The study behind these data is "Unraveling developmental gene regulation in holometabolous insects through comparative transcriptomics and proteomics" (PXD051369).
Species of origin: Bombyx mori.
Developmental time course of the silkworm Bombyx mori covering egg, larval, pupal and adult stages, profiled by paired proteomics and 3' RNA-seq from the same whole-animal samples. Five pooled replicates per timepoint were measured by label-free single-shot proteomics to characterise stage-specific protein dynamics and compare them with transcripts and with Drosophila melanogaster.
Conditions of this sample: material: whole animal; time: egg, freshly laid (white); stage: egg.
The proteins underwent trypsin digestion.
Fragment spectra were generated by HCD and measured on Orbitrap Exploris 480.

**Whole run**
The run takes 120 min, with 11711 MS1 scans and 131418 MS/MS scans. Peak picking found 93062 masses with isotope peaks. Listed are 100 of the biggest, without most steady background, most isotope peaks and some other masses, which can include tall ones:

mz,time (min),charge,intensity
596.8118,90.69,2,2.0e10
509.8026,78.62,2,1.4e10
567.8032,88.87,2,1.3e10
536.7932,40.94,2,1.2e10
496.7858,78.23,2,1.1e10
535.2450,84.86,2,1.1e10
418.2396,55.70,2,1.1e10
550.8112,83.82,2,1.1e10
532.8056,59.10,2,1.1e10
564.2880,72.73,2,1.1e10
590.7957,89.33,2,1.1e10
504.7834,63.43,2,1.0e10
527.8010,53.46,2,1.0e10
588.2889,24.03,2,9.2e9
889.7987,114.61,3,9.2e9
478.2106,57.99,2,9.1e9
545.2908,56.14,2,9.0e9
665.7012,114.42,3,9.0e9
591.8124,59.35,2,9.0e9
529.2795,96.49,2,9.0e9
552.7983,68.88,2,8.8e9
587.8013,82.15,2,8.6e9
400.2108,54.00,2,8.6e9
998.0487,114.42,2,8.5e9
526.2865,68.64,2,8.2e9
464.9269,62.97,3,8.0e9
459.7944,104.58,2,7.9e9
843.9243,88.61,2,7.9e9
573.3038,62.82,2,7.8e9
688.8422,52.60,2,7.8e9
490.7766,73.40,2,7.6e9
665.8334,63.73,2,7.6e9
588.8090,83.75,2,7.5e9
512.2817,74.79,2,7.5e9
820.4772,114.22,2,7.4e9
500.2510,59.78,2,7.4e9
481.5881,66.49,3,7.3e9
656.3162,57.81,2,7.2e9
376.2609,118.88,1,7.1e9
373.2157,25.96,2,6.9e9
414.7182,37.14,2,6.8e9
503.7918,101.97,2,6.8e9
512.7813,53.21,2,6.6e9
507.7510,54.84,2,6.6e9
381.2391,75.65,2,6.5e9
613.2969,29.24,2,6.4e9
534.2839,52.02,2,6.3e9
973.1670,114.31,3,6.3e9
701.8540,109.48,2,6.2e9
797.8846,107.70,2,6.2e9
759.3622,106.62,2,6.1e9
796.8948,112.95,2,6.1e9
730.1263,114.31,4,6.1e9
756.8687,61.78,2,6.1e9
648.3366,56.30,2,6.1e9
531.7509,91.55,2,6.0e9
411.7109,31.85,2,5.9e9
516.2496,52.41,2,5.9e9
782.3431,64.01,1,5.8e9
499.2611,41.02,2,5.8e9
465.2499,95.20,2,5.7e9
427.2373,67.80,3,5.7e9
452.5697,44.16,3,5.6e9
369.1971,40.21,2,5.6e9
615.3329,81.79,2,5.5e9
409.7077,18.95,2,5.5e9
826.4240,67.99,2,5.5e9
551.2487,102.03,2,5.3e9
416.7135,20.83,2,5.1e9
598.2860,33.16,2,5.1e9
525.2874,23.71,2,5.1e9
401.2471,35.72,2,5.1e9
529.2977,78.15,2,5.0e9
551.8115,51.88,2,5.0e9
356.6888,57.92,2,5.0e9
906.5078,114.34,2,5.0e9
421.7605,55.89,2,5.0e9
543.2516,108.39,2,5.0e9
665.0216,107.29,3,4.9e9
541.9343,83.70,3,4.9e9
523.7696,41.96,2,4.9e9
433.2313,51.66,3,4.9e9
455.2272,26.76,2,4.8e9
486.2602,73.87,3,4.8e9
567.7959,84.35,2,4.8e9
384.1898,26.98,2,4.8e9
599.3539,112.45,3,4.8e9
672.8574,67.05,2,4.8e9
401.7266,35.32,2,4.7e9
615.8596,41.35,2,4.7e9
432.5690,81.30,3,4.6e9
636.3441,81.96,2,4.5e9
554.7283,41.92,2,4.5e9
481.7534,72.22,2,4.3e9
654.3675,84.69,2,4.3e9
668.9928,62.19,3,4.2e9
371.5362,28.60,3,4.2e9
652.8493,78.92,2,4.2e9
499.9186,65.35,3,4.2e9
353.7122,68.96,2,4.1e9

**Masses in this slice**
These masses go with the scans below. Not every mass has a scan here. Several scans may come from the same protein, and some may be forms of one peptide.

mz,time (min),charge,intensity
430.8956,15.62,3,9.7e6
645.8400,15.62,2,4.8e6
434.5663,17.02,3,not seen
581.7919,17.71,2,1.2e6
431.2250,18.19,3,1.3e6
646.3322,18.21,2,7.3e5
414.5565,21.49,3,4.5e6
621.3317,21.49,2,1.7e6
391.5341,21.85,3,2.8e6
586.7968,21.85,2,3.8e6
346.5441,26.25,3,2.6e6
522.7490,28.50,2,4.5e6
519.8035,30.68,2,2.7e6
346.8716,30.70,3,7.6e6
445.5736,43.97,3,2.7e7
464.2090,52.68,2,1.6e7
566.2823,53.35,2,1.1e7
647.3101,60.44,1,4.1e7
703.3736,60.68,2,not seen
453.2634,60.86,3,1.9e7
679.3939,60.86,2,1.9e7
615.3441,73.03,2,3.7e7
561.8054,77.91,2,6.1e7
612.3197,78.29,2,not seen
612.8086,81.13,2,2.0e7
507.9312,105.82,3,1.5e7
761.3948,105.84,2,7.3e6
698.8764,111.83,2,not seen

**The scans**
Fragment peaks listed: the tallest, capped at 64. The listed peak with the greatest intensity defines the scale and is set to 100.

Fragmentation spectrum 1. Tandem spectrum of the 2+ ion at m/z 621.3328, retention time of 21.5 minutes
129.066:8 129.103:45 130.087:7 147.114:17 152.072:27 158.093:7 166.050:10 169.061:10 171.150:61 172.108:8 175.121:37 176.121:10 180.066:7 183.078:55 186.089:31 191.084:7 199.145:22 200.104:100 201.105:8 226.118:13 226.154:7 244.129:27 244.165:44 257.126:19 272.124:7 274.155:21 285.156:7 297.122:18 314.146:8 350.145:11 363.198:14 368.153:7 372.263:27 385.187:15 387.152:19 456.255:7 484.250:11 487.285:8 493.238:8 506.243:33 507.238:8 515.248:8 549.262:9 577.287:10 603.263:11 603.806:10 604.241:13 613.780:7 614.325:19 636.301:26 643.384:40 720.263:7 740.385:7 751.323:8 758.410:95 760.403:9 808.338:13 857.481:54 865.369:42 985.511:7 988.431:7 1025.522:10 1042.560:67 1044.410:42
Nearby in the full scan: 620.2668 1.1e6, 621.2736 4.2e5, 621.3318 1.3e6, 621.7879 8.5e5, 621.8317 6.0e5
Peak identities: 147.114 is y1 +K, 244.165 is y2 +P, 372.263 is y3 +K, 487.285 is y4 +D, 643.384 is y6 +GV, 758.410 is y7 +N(deam), 857.481 is y8 +V, 1042.560 is y10 +GQ, 200.104 is b2 +AQ, 257.126 is b3 +G, 385.187 is b4 +Q, 484.250 is b5 +V, 129.103 is y1-H2O, 130.087 is y1-NH3, 1025.522 is y10-NH3, 183.078 is b2-NH3, 368.153 is b4-NH3, 172.108 is a2, 158.093 is int(QG-CO), 186.089 is int(QG), 244.129 is int(DK), 272.124 is int(VN(deam)G), 285.156 is int(GQV), 314.146 is int(QGQ), 387.152 is int(N(deam)GVD), 201.105 is b2 M+1
Candidate: AQGQVN(deam)GVDKPK
Assignment confidence: 99%
From: FK506-binding protein (FKBP45, Q4JI71)

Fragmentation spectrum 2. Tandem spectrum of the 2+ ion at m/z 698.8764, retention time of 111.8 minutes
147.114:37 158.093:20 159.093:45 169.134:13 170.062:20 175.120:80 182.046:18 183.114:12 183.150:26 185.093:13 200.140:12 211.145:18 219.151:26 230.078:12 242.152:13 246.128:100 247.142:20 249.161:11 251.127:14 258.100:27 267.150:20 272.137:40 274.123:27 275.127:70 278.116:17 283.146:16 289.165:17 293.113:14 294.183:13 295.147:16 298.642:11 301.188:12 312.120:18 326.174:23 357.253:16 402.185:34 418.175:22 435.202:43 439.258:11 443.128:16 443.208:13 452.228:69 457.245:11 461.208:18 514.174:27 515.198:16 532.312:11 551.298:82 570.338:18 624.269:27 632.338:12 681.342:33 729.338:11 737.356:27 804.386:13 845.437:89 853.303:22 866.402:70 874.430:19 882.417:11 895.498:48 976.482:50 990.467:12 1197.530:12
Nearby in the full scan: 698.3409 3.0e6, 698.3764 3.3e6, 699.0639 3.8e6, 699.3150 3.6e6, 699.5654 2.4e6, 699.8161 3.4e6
Peak identities: 147.114 is y1 +K, 294.183 is y2 +F, 457.245 is y3 +Y, 570.338 is y4 +L, 895.498 is y7 +PLD, 274.123 is b2 +C(cam)I, 402.185 is b3 +Q, 246.128 is a2
Candidate: C(cam)IQVPLDLYFK as its M+1 isotope
Assignment confidence: 85%
From: FK506-binding protein (FKBP45, Q4JI71)

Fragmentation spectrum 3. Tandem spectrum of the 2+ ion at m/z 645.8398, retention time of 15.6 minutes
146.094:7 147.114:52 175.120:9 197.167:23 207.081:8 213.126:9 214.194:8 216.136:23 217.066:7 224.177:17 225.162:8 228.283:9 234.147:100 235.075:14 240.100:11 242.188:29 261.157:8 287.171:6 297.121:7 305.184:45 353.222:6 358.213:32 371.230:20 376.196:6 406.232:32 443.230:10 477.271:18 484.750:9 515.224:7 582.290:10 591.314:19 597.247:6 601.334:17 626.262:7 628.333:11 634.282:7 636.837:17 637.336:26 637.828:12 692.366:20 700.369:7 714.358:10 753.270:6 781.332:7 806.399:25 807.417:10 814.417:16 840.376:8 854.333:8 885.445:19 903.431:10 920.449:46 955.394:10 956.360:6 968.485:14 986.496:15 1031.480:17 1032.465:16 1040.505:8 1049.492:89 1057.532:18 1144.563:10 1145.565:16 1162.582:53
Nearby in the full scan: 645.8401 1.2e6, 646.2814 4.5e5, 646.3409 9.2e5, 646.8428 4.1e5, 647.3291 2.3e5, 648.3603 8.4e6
Peak identities: 147.114 is y1 +K, 234.147 is y2 +S, 305.184 is y3 +A, 406.232 is y4 +T, 477.271 is y5 +A, 591.314 is y6 +N, 692.366 is y7 +T, 806.399 is y8 +N, 920.449 is y9 +N, 1049.492 is y10 +E, 1162.582 is y11 +L, 242.188 is b2 +KL, 371.230 is b3 +E, 700.369 is b6 +NNT, 814.417 is b7 +N, 885.445 is b8 +A, 443.230 is b8++, 986.496 is b9 +T, 1057.532 is b10 +A, 1144.563 is b11 +S, 216.136 is y2-H2O, 287.171 is y3-H2O, 903.431 is y9-NH3, 1031.480 is y10-H2O, 1032.465 is y10-NH3, 224.177 is b2-H2O, 225.162 is b2-NH3, 353.222 is b3-H2O, 582.290 is b5-NH3, 968.485 is b9-H2O, 484.750 is b9-H2O++, 1040.505 is b10-NH3, 214.194 is a2, 636.837 is precursor-H2O++, 637.336 is precursor-H2O++ M+1
Candidate: KLENNTNATASK
Assignment confidence: 99%
From: FK506-binding protein (FKBP45, Q4JI71)

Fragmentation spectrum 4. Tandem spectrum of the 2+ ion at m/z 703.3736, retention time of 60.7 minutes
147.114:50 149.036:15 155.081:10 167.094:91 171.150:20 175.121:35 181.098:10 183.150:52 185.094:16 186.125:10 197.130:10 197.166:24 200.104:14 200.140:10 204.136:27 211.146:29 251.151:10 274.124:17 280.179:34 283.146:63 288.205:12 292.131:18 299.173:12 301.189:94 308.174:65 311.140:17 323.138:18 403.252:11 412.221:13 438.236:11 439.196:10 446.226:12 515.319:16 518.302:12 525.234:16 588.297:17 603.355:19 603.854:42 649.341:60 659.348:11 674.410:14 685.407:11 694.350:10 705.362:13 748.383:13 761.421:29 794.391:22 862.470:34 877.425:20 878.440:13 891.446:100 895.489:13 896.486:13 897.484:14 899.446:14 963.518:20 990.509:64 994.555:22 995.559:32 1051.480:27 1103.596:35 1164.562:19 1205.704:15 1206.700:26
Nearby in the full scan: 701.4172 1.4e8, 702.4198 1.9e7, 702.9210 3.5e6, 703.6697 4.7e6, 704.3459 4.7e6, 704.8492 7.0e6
Peak identities: 147.114 is y1 +K, 438.236 is y4 +YGA, 794.391 is y8, 891.446 is y9 +P, 446.226 is y9++, 1051.480 is y10 +C(cam), 1164.562 is y11 +I, 200.140 is y2-H2O
Candidate: KIIC(cam)PPGMAYGAK
Assignment confidence: 99%
From: FK506-binding protein (FKBP45, Q4JI71)

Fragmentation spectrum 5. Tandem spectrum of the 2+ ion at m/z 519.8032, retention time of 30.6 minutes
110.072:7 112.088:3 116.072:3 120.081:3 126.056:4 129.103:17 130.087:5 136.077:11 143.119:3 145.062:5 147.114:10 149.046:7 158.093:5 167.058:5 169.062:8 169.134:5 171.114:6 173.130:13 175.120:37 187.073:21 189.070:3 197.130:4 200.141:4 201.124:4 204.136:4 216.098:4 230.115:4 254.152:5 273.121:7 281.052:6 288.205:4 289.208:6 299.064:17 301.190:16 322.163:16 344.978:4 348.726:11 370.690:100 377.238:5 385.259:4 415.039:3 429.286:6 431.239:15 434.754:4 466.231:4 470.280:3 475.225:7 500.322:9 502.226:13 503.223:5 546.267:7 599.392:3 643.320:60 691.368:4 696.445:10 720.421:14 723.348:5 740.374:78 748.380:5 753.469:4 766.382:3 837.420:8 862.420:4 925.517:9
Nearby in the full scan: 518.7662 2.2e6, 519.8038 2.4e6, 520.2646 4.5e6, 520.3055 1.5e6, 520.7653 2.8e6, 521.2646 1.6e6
Peak identities: 147.114 is y1 +K, 204.136 is y2 +G, 301.190 is y3 +P, 429.286 is y4 +K, 500.322 is y5 +A, 599.392 is y6 +V, 696.445 is y7 +P, 348.726 is y7++, 753.469 is y8 +G, 377.238 is y8++, 434.754 is y9++ +N(deam), 925.517 is y10 +G, 171.114 is b2 +LG, 129.103 is y1-H2O, 130.087 is y1-NH3, 143.119 is a2
Candidate: LGN(deam)GPVAKPGK
Assignment confidence: 99%
From: FK506-binding protein (FKBP45, Q4JI71)

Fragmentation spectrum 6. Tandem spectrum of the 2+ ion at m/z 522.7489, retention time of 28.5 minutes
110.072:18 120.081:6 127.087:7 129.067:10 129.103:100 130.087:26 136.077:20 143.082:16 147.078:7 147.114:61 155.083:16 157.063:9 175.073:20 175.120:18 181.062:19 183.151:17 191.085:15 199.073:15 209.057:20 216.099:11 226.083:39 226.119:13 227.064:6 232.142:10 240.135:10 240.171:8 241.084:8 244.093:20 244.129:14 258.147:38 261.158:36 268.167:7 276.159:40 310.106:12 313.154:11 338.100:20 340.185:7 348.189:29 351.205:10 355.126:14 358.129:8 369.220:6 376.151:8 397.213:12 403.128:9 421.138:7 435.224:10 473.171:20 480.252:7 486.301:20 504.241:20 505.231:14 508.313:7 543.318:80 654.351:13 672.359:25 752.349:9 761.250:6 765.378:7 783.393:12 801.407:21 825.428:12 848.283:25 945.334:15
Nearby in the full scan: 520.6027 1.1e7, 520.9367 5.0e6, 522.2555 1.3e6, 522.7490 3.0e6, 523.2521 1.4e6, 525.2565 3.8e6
Peak identities: 147.114 is y1 +K, 276.159 is y2 +E, 486.301 is y4 +PI, 543.318 is y5 +G, 672.359 is y6 +E, 801.407 is y7 +E, 244.093 is b2 +EN, 129.103 is y1-H2O, 130.087 is y1-NH3, 258.147 is y2-H2O, 654.351 is y6-H2O, 783.393 is y7-H2O, 226.083 is b2-H2O, 227.064 is b2-NH3, 355.126 is b3-H2O, 216.099 is a2, 268.167 is int(GPI), 397.213 is int(EGPI)
Candidate: ENEEGPIEK
Assignment confidence: 99%
From: FK506-binding protein (FKBP45, Q4JI71)

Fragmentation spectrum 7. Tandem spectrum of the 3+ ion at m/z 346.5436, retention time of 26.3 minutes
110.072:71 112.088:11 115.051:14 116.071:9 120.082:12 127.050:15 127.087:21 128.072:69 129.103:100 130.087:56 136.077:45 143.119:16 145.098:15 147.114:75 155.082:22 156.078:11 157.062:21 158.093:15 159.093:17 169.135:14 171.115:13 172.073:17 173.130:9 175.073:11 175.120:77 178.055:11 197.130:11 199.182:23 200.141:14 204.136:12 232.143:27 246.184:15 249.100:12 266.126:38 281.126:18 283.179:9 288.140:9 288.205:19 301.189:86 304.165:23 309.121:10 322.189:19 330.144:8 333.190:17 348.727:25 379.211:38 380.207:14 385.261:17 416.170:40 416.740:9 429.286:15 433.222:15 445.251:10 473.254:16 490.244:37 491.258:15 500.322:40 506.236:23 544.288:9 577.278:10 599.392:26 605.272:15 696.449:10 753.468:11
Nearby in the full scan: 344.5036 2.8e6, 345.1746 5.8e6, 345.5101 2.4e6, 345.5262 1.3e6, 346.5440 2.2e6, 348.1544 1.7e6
Against scan 5, the neutral mass is about 0.98 Da lighter. The peaks in common include scan 5's y2, y3, y4, y5, y6, y7, y7++ and y8.
Peak identities: 147.114 is y1 +K, 204.136 is y2 +G, 301.189 is y3 +P, 429.286 is y4 +K, 500.322 is y5 +A, 599.392 is y6 +V, 696.449 is y7 +P, 348.727 is y7++, 753.468 is y8 +G, 171.115 is b2 +LG, 129.103 is y1-H2O, 130.087 is y1-NH3, 283.179 is y3-H2O, 143.119 is a2
Candidate: LGNGPVAKPGK
Assignment confidence: 99%
From: FK506-binding protein (FKBP45, Q4JI71)

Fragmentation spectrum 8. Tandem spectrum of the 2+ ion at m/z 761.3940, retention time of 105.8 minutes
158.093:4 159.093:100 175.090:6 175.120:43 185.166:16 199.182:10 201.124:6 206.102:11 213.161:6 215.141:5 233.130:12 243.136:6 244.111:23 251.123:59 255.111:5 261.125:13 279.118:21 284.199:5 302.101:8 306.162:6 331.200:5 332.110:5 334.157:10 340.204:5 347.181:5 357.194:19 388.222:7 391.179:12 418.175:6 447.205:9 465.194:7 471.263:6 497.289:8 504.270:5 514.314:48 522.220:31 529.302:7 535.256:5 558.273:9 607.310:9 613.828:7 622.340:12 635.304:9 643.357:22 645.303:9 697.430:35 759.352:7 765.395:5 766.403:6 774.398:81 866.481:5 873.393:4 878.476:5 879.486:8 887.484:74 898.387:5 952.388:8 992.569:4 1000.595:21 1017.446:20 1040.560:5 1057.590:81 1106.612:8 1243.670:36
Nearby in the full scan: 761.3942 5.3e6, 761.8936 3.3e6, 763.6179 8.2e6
Peak identities: 175.120 is y1 +R, 514.314 is y4 +PNK, 643.357 is y5 +E, 774.398 is y6 +M, 887.484 is y7 +I, 1057.590 is y9 +GL, 529.302 is y9++, 1243.670 is y10 +W, 622.340 is y10++, 279.118 is b2 +MF, 465.194 is b3 +W, 522.220 is b4 +G, 635.304 is b5 +L, 158.093 is y1-NH3, 497.289 is y4-NH3, 1040.560 is y9-NH3, 613.828 is y10-NH3++, 251.123 is a2, 607.310 is a5, 244.111 is int(WG), 284.199 is int(GLI), 306.162 is int(FW-CO), 334.157 is int(FW), 357.194 is int(WGL), 391.179 is int(FWG), 159.093 is imm(W)
Candidate: MFWGLIMEPNKR
Assignment confidence: 99%
From: FK506-binding protein (FKBP45, Q4JI71)
Probable co-eluting peptide: VLPYWFENDVGSNNSGYYR/3 at m/z 760.69, with 213.161 is b2, 558.273 is y4, 645.303 is y5, 759.352 is y6, 873.393 is y7, 1017.446 is y9

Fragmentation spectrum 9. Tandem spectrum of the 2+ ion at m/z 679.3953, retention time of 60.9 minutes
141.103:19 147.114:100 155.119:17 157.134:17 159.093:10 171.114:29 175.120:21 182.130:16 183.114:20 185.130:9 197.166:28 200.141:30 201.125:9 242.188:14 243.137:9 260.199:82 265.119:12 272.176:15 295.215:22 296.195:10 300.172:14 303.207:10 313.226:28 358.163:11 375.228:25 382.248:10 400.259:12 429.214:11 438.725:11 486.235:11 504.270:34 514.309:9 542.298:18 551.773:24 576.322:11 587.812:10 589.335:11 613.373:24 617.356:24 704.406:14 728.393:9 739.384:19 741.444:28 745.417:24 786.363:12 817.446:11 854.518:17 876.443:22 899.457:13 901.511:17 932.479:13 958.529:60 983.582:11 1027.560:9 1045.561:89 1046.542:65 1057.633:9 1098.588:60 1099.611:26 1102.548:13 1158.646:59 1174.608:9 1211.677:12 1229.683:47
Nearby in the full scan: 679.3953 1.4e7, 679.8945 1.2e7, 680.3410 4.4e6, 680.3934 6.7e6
Peak identities: 147.114 is y1 +K, 260.199 is y2 +L, 375.228 is y3 +D, 504.270 is y4 +E, 617.356 is y5 +I, 745.417 is y6 +Q, 901.511 is y8 +GV, 958.529 is y9 +G, 1045.561 is y10 +S, 1158.646 is y11 +L, 1229.683 is y12 +A, 200.141 is b2 +KA, 313.226 is b3 +L, 400.259 is b4 +S, 514.309 is b6 +GG, 613.373 is b7 +V, 854.518 is b9 +QI, 1098.588 is b11 +ED, 1211.677 is b12 +L, 242.188 is y2-H2O, 728.393 is y6-NH3, 1027.560 is y10-H2O, 182.130 is b2-H2O, 183.114 is b2-NH3, 295.215 is b3-H2O, 382.248 is b4-H2O, 157.134 is int(AL-CO), 185.130 is int(AL), 201.125 is int(LS), 243.137 is int(IE), 358.163 is int(IED)
Candidate: KALSGGVQIEDLK
Assignment confidence: 99%
From: FK506-binding protein (FKBP45, Q4JI71)

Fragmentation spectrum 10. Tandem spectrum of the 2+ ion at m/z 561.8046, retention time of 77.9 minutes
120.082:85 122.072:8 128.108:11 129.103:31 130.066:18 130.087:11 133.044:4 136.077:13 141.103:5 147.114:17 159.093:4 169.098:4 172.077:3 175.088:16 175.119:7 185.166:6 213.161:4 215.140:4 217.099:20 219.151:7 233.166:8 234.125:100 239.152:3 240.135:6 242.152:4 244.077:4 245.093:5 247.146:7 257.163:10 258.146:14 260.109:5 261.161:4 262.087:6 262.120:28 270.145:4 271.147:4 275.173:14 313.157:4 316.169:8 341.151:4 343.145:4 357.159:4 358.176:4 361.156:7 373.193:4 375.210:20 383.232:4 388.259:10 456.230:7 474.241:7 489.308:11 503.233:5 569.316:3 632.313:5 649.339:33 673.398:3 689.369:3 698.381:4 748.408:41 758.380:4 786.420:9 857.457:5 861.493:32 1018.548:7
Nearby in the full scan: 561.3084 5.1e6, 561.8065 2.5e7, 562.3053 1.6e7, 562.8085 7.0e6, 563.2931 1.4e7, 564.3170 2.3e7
Peak identities: 147.114 is y1 +K, 275.173 is y2 +Q, 388.259 is y3 +L, 489.308 is y4 +T, 649.339 is y5 +C(cam), 748.408 is y6 +V, 861.493 is y7 +L, 262.120 is b2 +NF, 375.210 is b3 +L, 129.103 is y1-H2O, 130.087 is y1-NH3, 257.163 is y2-H2O, 258.146 is y2-NH3, 632.313 is y5-NH3, 316.169 is y5-H2O++, 245.093 is b2-NH3, 358.176 is b3-NH3, 234.125 is a2, 185.166 is int(LV-CO), 213.161 is int(LV), 215.140 is int(TL), 233.166 is int(FL-CO), 242.152 is int(LQ), 244.077 is int(C(cam)T-H2O), 260.109 is int(VC(cam)), 261.161 is int(FL), 262.087 is int(C(cam)T), 343.145 is int(VC(cam)T-H2O), 361.156 is int(VC(cam)T), 373.193 is int(LVC(cam)), 474.241 is int(LVC(cam)T), 503.233 is int(C(cam)TLQ), 120.082 is imm(F), 133.044 is imm(C(cam))
Candidate: NFLVC(cam)TLQK
Assignment confidence: 99%
From: FK506-binding protein (FKBP45, Q4JI71)

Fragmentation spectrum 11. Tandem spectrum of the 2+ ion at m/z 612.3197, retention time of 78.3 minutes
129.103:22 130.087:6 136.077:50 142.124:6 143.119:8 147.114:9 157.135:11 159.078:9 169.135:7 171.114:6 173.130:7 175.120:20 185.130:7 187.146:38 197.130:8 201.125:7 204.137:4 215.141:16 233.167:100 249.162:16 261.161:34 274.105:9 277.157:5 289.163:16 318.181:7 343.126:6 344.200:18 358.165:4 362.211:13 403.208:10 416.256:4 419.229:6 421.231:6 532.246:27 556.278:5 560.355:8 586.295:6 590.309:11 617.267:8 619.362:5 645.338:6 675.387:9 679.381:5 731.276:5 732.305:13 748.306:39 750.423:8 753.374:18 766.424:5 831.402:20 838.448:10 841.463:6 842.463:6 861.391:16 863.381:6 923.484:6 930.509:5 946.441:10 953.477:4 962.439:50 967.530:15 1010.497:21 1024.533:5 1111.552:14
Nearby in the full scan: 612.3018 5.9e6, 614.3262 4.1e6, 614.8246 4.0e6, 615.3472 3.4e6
Peak identities: 147.114 is y1 +K, 204.137 is y2 +G, 318.181 is y3 +N, 419.229 is y4 +T, 679.381 is y6 +FL, 750.423 is y7 +A, 159.078 is b2 +TG, 274.105 is b3 +D, 129.103 is y1-H2O, 130.087 is y1-NH3, 343.126 is b4-H2O
Candidate: TGDSIAFLTNGK
Assignment confidence: 90%
From: FK506-binding protein (FKBP45, Q4JI71)

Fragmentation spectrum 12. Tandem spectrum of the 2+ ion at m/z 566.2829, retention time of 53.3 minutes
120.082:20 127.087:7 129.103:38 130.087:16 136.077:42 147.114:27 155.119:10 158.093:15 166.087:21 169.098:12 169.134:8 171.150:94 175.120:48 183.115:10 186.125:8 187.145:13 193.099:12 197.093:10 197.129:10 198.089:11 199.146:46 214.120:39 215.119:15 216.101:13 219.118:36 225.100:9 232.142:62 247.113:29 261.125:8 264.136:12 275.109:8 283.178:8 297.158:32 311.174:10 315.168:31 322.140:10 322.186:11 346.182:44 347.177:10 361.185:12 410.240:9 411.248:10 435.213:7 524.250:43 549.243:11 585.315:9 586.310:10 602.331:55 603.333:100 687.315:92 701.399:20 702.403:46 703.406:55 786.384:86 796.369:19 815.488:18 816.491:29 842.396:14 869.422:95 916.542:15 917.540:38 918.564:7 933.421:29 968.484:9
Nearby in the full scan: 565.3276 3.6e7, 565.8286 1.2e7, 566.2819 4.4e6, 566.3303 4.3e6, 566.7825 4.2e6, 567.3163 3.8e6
Peak identities: 175.120 is y1 +R, 232.142 is y2 +G, 361.185 is y3 +E, 524.250 is y4 +Y, 687.315 is y5 +Y, 786.384 is y6 +V, 933.421 is y7 +M(ox), 199.146 is b2 +VV, 346.182 is b3 +M(ox), 158.093 is y1-NH3, 869.422 is y7-CH4SO, 968.484 is y8-CH4SO, 171.150 is a2, 136.077 is imm(Y)
Candidate: VVM(ox)VYYEGR
Assignment confidence: 99%
From: FK506-binding protein (FKBP45, Q4JI71)

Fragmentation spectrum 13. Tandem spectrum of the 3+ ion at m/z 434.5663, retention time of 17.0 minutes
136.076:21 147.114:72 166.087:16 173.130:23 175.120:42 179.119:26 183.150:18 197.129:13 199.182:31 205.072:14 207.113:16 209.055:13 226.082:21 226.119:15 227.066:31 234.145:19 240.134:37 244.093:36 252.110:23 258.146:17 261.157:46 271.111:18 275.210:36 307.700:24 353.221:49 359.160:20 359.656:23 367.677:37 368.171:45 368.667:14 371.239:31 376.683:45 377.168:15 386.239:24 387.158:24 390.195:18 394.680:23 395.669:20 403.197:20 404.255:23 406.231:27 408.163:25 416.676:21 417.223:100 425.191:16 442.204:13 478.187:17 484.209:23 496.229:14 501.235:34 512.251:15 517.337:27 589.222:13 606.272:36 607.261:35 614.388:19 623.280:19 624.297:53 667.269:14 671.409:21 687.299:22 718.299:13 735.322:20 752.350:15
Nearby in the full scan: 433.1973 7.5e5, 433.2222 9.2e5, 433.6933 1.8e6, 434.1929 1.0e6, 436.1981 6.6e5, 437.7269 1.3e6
Peak identities: 147.114 is y1 +K, 275.210 is y2 +K, 404.255 is y3 +E, 517.337 is y4 +I, 614.388 is y5 +P, 307.700 is y5++, 671.409 is y6 +G, 258.146 is b2 +KE, 501.235 is b4 +NE, 687.299 is b6 +EG, 386.239 is y3-H2O, 240.134 is b2-H2O, 484.209 is b4-NH3
Candidate: KENEEGPIEKK as its M+1 isotope
Assignment confidence: 99%
From: FK506-binding protein (FKBP45, Q4JI71)

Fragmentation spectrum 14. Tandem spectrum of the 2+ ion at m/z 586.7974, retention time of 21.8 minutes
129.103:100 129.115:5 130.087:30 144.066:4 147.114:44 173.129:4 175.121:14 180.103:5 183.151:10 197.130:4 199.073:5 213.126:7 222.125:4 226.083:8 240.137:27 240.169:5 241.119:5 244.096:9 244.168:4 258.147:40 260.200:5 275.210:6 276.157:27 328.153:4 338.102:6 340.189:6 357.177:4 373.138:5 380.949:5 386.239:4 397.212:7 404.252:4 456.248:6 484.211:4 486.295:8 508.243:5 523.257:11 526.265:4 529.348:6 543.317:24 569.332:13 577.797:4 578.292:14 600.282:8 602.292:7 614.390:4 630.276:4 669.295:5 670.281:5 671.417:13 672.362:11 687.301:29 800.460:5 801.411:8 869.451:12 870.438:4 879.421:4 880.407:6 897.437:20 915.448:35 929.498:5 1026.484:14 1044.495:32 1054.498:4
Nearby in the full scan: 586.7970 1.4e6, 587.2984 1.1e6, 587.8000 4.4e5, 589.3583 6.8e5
Compared with scan 6, the neutral mass is about 128.10 Da heavier. Shared peaks include scan 6's y1, y2, y4, y5, y6 and y7.
Peak identities: 147.114 is y1 +K, 276.157 is y2 +E, 486.295 is y4 +PI, 543.317 is y5 +G, 672.362 is y6 +E, 801.411 is y7 +E, 915.448 is y8 +N, 1044.495 is y9 +E, 258.147 is b2 +KE, 630.276 is b5 +NEE, 687.301 is b6 +G, 897.437 is b8 +PI, 1026.484 is b9 +E, 129.103 is y1-H2O, 130.087 is y1-NH3, 240.137 is b2-H2O, 241.119 is b2-NH3, 484.211 is b4-NH3, 669.295 is b6-H2O, 879.421 is b8-H2O, 880.407 is b8-NH3, 577.797 is precursor-H2O++, 226.083 is int(EN-H2O), 244.096 is int(EN), 340.189 is int(PIE), 373.138 is int(ENE), 397.212 is int(EGPI)
Candidate: KENEEGPIEK
Assignment confidence: 99%
From: FK506-binding protein (FKBP45, Q4JI71)

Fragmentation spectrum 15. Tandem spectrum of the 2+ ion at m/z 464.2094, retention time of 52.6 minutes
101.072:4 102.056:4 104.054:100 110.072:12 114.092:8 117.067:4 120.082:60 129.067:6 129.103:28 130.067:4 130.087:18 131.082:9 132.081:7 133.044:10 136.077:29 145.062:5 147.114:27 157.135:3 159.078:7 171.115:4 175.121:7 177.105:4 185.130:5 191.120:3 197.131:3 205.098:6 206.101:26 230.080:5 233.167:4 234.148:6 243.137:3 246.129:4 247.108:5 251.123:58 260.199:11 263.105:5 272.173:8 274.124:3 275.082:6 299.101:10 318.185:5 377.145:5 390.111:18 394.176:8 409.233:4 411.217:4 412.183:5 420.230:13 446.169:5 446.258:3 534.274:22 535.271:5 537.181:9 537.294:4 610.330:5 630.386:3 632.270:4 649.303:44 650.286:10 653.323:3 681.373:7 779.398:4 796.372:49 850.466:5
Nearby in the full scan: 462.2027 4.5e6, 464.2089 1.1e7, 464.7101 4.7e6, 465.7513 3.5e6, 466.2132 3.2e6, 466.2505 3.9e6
Peak identities: 147.114 is y1 +K, 260.199 is y2 +L, 420.230 is y3 +C(cam), 534.274 is y4 +N, 649.303 is y5 +D, 796.372 is y6 +F, 129.103 is y1-H2O, 130.087 is y1-NH3, 632.270 is y5-NH3, 251.123 is a2, 230.080 is int(DN), 246.129 is int(C(cam)L-CO), 263.105 is int(FD), 274.124 is int(C(cam)L), 275.082 is int(NC(cam)), 390.111 is int(DNC(cam)), 537.181 is int(FDNC(cam)), 104.054 is imm(M), 120.082 is imm(F), 133.044 is imm(C(cam))
Candidate: MFDNC(cam)LK
Assignment confidence: 99%
From: FK506-binding protein (FKBP45, Q4JI71)

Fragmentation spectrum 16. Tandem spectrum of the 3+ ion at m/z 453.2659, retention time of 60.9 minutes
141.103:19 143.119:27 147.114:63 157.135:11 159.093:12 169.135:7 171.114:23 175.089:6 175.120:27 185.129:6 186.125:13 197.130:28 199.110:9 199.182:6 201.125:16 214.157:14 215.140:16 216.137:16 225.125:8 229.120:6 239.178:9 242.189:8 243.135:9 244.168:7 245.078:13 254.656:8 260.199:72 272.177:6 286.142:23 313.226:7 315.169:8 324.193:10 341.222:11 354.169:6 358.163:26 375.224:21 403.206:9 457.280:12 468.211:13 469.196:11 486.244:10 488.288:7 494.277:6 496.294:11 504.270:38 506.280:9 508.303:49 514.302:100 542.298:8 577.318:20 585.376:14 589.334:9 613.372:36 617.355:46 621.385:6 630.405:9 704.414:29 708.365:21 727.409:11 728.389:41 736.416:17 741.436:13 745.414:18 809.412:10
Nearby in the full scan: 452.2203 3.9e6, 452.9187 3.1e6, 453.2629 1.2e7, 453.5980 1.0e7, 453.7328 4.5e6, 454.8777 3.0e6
The same neutral mass as scan 9, in a different charge state and at about the same time. Shared peaks include scan 9's b6, b7, y1, y2, y3, y4, y5 and y6.
Peak identities: 147.114 is y1 +K, 260.199 is y2 +L, 375.224 is y3 +D, 504.270 is y4 +E, 617.355 is y5 +I, 745.414 is y6 +Q, 313.226 is b3 +KAL, 457.280 is b5 +SG, 514.302 is b6 +G, 613.372 is b7 +V, 741.436 is b8 +Q, 242.189 is y2-H2O, 727.409 is y6-H2O, 728.389 is y6-NH3, 496.294 is b6-H2O, 585.376 is a7, 157.135 is int(AL-CO), 185.129 is int(AL), 201.125 is int(LS), 215.140 is int(IE-CO), 225.125 is int(IE-H2O), 229.120 is int(DL), 243.135 is int(IE), 245.078 is int(ED), 315.169 is int(LSGG), 341.222 is int(VQI), 358.163 is int(IED)
Candidate: KALSGGVQIEDLK
Assignment confidence: 99%
From: FK506-binding protein (FKBP45, Q4JI71)
Probable co-eluting peptide: GLDIPHVR/2 at m/z 453.76, with 171.114 is b2, 175.120 is y1, 286.142 is b3, 508.303 is y4, 621.385 is y5, 736.416 is y6

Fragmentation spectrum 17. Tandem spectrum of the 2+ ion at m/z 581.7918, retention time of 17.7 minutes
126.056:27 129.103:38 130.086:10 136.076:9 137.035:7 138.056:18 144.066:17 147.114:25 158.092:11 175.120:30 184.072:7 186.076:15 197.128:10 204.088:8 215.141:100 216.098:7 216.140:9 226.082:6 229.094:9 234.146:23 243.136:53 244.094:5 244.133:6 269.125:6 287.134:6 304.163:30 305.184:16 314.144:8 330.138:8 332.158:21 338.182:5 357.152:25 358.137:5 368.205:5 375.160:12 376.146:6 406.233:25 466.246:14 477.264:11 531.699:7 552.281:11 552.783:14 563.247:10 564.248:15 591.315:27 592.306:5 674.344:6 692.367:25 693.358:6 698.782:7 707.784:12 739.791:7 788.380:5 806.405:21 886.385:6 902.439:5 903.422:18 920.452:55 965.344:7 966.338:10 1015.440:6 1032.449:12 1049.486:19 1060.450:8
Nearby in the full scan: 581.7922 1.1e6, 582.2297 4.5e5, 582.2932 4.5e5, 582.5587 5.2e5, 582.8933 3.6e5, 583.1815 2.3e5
Compared with scan 3, this peptide measures about 128.10 Da lighter. The peaks in common include scan 3's y2, y3, y4, y6, y7, y8, y9 and y10. Moved by the same mass: that scan's b3 to 243.136 (b2 here).
Peak identities: 147.114 is y1 +K, 234.146 is y2 +S, 305.184 is y3 +A, 406.233 is y4 +T, 591.315 is y6 +NA, 692.367 is y7 +T, 806.405 is y8 +N, 920.452 is y9 +N, 1049.486 is y10 +E, 243.136 is b2 +LE, 129.103 is y1-H2O, 130.086 is y1-NH3, 902.439 is y9-H2O, 903.422 is y9-NH3, 215.141 is a2, 216.098 is int(NT), 226.082 is int(EN-H2O), 229.094 is int(NN), 244.094 is int(EN), 244.133 is int(ATA), 358.137 is int(ENN)
Candidate: LENNTNATASK
Assignment confidence: 99%
From: FK506-binding protein (FKBP45, Q4JI71)

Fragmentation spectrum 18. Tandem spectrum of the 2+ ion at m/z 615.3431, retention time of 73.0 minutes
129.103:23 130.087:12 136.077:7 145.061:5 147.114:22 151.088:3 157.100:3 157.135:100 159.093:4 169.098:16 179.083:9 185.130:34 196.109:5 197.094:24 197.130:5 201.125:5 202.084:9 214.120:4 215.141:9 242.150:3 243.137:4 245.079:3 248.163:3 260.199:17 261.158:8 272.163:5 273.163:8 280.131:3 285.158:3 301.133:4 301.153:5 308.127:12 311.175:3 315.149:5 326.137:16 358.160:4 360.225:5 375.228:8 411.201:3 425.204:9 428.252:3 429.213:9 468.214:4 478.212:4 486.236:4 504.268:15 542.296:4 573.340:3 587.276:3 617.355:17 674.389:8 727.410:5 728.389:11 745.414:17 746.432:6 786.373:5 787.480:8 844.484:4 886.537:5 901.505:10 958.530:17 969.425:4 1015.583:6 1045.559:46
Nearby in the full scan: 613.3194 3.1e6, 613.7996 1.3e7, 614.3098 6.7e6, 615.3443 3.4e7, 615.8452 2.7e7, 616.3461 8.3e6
Compared with scan 16, the neutral mass is about 128.10 Da lighter. Shared peaks include scan 16's y1, y2, y3, y4, y5 and y6.
Peak identities: 147.114 is y1 +K, 260.199 is y2 +L, 375.228 is y3 +D, 504.268 is y4 +E, 617.355 is y5 +I, 745.414 is y6 +Q, 844.484 is y7 +V, 901.505 is y8 +G, 958.530 is y9 +G, 1045.559 is y10 +S, 185.130 is b2 +AL, 272.163 is b3 +S, 129.103 is y1-H2O, 130.087 is y1-NH3, 727.410 is y6-H2O, 728.389 is y6-NH3, 311.175 is b4-H2O, 157.135 is a2, 145.061 is int(SG), 157.100 is int(GV), 201.125 is int(LS), 202.084 is int(SGG), 214.120 is int(GGV), 215.141 is int(IE-CO), 242.150 is int(QI), 243.137 is int(IE), 245.079 is int(ED), 285.158 is int(GVQ), 301.153 is int(SGGV), 358.160 is int(IED)
Candidate: ALSGGVQIEDLK
Assignment confidence: 99%
From: FK506-binding protein (FKBP45, Q4JI71)

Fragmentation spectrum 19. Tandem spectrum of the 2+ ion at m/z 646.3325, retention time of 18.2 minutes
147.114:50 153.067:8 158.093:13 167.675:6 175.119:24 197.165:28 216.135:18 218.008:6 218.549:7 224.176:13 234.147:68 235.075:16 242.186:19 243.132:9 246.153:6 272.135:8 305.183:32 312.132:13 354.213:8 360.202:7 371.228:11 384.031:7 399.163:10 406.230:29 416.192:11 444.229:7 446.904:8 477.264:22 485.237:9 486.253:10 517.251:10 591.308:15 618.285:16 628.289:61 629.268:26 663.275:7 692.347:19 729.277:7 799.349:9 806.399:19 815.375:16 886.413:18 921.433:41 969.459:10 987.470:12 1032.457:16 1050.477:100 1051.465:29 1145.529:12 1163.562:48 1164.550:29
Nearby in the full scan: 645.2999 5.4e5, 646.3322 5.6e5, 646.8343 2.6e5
Compared with scan 3, the neutral mass is about 0.99 Da heavier. Shared peaks include scan 3's b3, y1, y2, y3, y4, y5, y6 and y8. Shifted by that mass: scan 3's b8 to 886.413, b9 to 987.470, b11 to 1145.529, y9 to 921.433, y10 to 1050.477.
Peak identities: 147.114 is y1 +K, 234.147 is y2 +S, 305.183 is y3 +A, 406.230 is y4 +T, 477.264 is y5 +A, 591.308 is y6 +N, 692.347 is y7 +T, 806.399 is y8 +N, 921.433 is y9 +N(deam), 1050.477 is y10 +E, 1163.562 is y11 +L, 242.186 is b2 +KL, 371.228 is b3 +E, 486.253 is b4 +N(deam), 815.375 is b7 +NTN, 886.413 is b8 +A, 987.470 is b9 +T, 1145.529 is b11 +AS, 216.135 is y2-H2O, 1032.457 is y10-H2O, 224.176 is b2-H2O, 969.459 is b9-H2O, 485.237 is b9-H2O++, 243.132 is int(LE)
Candidate: KLEN(deam)NTNATASK
Assignment confidence: 98%
From: FK506-binding protein (FKBP45, Q4JI71)

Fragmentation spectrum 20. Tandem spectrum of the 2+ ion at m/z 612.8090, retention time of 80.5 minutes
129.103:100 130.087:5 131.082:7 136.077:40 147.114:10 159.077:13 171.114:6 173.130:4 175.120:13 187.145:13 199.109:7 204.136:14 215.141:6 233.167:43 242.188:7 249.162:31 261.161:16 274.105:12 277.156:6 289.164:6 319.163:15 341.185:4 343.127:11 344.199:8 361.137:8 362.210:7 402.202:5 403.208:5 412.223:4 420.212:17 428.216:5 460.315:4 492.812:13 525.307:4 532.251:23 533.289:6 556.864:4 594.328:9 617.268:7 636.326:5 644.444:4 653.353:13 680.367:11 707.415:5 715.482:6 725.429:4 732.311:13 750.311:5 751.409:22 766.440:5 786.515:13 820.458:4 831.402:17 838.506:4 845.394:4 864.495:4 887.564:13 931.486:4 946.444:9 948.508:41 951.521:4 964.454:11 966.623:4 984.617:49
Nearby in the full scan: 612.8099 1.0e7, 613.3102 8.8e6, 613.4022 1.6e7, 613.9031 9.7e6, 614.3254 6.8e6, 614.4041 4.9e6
Relative to scan 11, the neutral mass is about 0.98 Da heavier. Recurring here: scan 11's b2, b3, y1 and y2. Shifted by that mass: that scan's y3 to 319.163, y4 to 420.212, y6 to 680.367, y7 to 751.409.
Peak identities: 147.114 is y1 +K, 204.136 is y2 +G, 319.163 is y3 +N(deam), 420.212 is y4 +T, 680.367 is y6 +FL, 751.409 is y7 +A, 864.495 is y8 +I, 951.521 is y9 +S, 159.077 is b2 +TG, 274.105 is b3 +D, 361.137 is b4 +S, 129.103 is y1-H2O, 130.087 is y1-NH3, 402.202 is y4-H2O, 343.127 is b4-H2O, 131.082 is a2, 344.199 is int(FLT-H2O), 362.210 is int(FLT)
Candidate: TGDSIAFLTN(deam)GK
Assignment confidence: 90%
From: FK506-binding protein (FKBP45, Q4JI71)

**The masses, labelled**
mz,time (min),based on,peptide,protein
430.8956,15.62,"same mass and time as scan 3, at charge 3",KLENNTNATASK,FKBP45
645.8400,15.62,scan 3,KLENNTNATASK,FKBP45
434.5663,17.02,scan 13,KENEEGPIEKK as its M+1 isotope,FKBP45
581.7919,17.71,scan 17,LENNTNATASK,FKBP45
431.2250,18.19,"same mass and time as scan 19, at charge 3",KLEN(deam)NTNATASK,FKBP45
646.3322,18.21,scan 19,KLEN(deam)NTNATASK,FKBP45
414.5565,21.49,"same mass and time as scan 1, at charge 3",AQGQVN(deam)GVDKPK,FKBP45
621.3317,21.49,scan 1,AQGQVN(deam)GVDKPK,FKBP45
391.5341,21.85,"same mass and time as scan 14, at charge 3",KENEEGPIEK,FKBP45
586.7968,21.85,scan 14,KENEEGPIEK,FKBP45
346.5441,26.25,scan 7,LGNGPVAKPGK,FKBP45
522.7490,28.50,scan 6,ENEEGPIEK,FKBP45
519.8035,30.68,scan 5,LGN(deam)GPVAKPGK,FKBP45
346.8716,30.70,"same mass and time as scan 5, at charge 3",LGN(deam)GPVAKPGK,FKBP45
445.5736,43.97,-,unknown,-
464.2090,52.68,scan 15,MFDNC(cam)LK,FKBP45
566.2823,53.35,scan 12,VVM(ox)VYYEGR,FKBP45
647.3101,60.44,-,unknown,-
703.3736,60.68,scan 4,KIIC(cam)PPGMAYGAK,FKBP45
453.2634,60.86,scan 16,KALSGGVQIEDLK,FKBP45
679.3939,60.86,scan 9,KALSGGVQIEDLK,FKBP45
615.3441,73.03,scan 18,ALSGGVQIEDLK,FKBP45
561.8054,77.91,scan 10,NFLVC(cam)TLQK,FKBP45
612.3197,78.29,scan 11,TGDSIAFLTNGK,FKBP45
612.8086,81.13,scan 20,TGDSIAFLTN(deam)GK,FKBP45
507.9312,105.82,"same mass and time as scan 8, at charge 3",MFWGLIMEPNKR,FKBP45
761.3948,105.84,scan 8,MFWGLIMEPNKR,FKBP45
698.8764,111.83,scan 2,C(cam)IQVPLDLYFK as its M+1 isotope,FKBP45

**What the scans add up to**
- Scans 1, 2, 3, 4, 5, 6, 7, 8, 9, 10, 11, 12, 13, 14, 15, 16, 17, 18, 19 and 20: 16 peptides of FK506-binding protein (FKBP45, Q4JI71). These scans cover residues 1-12, 48-56, 59-81, 121-132, 250-261, 279-289, 292-324, 331-337 and 368-380 of its 402 residues.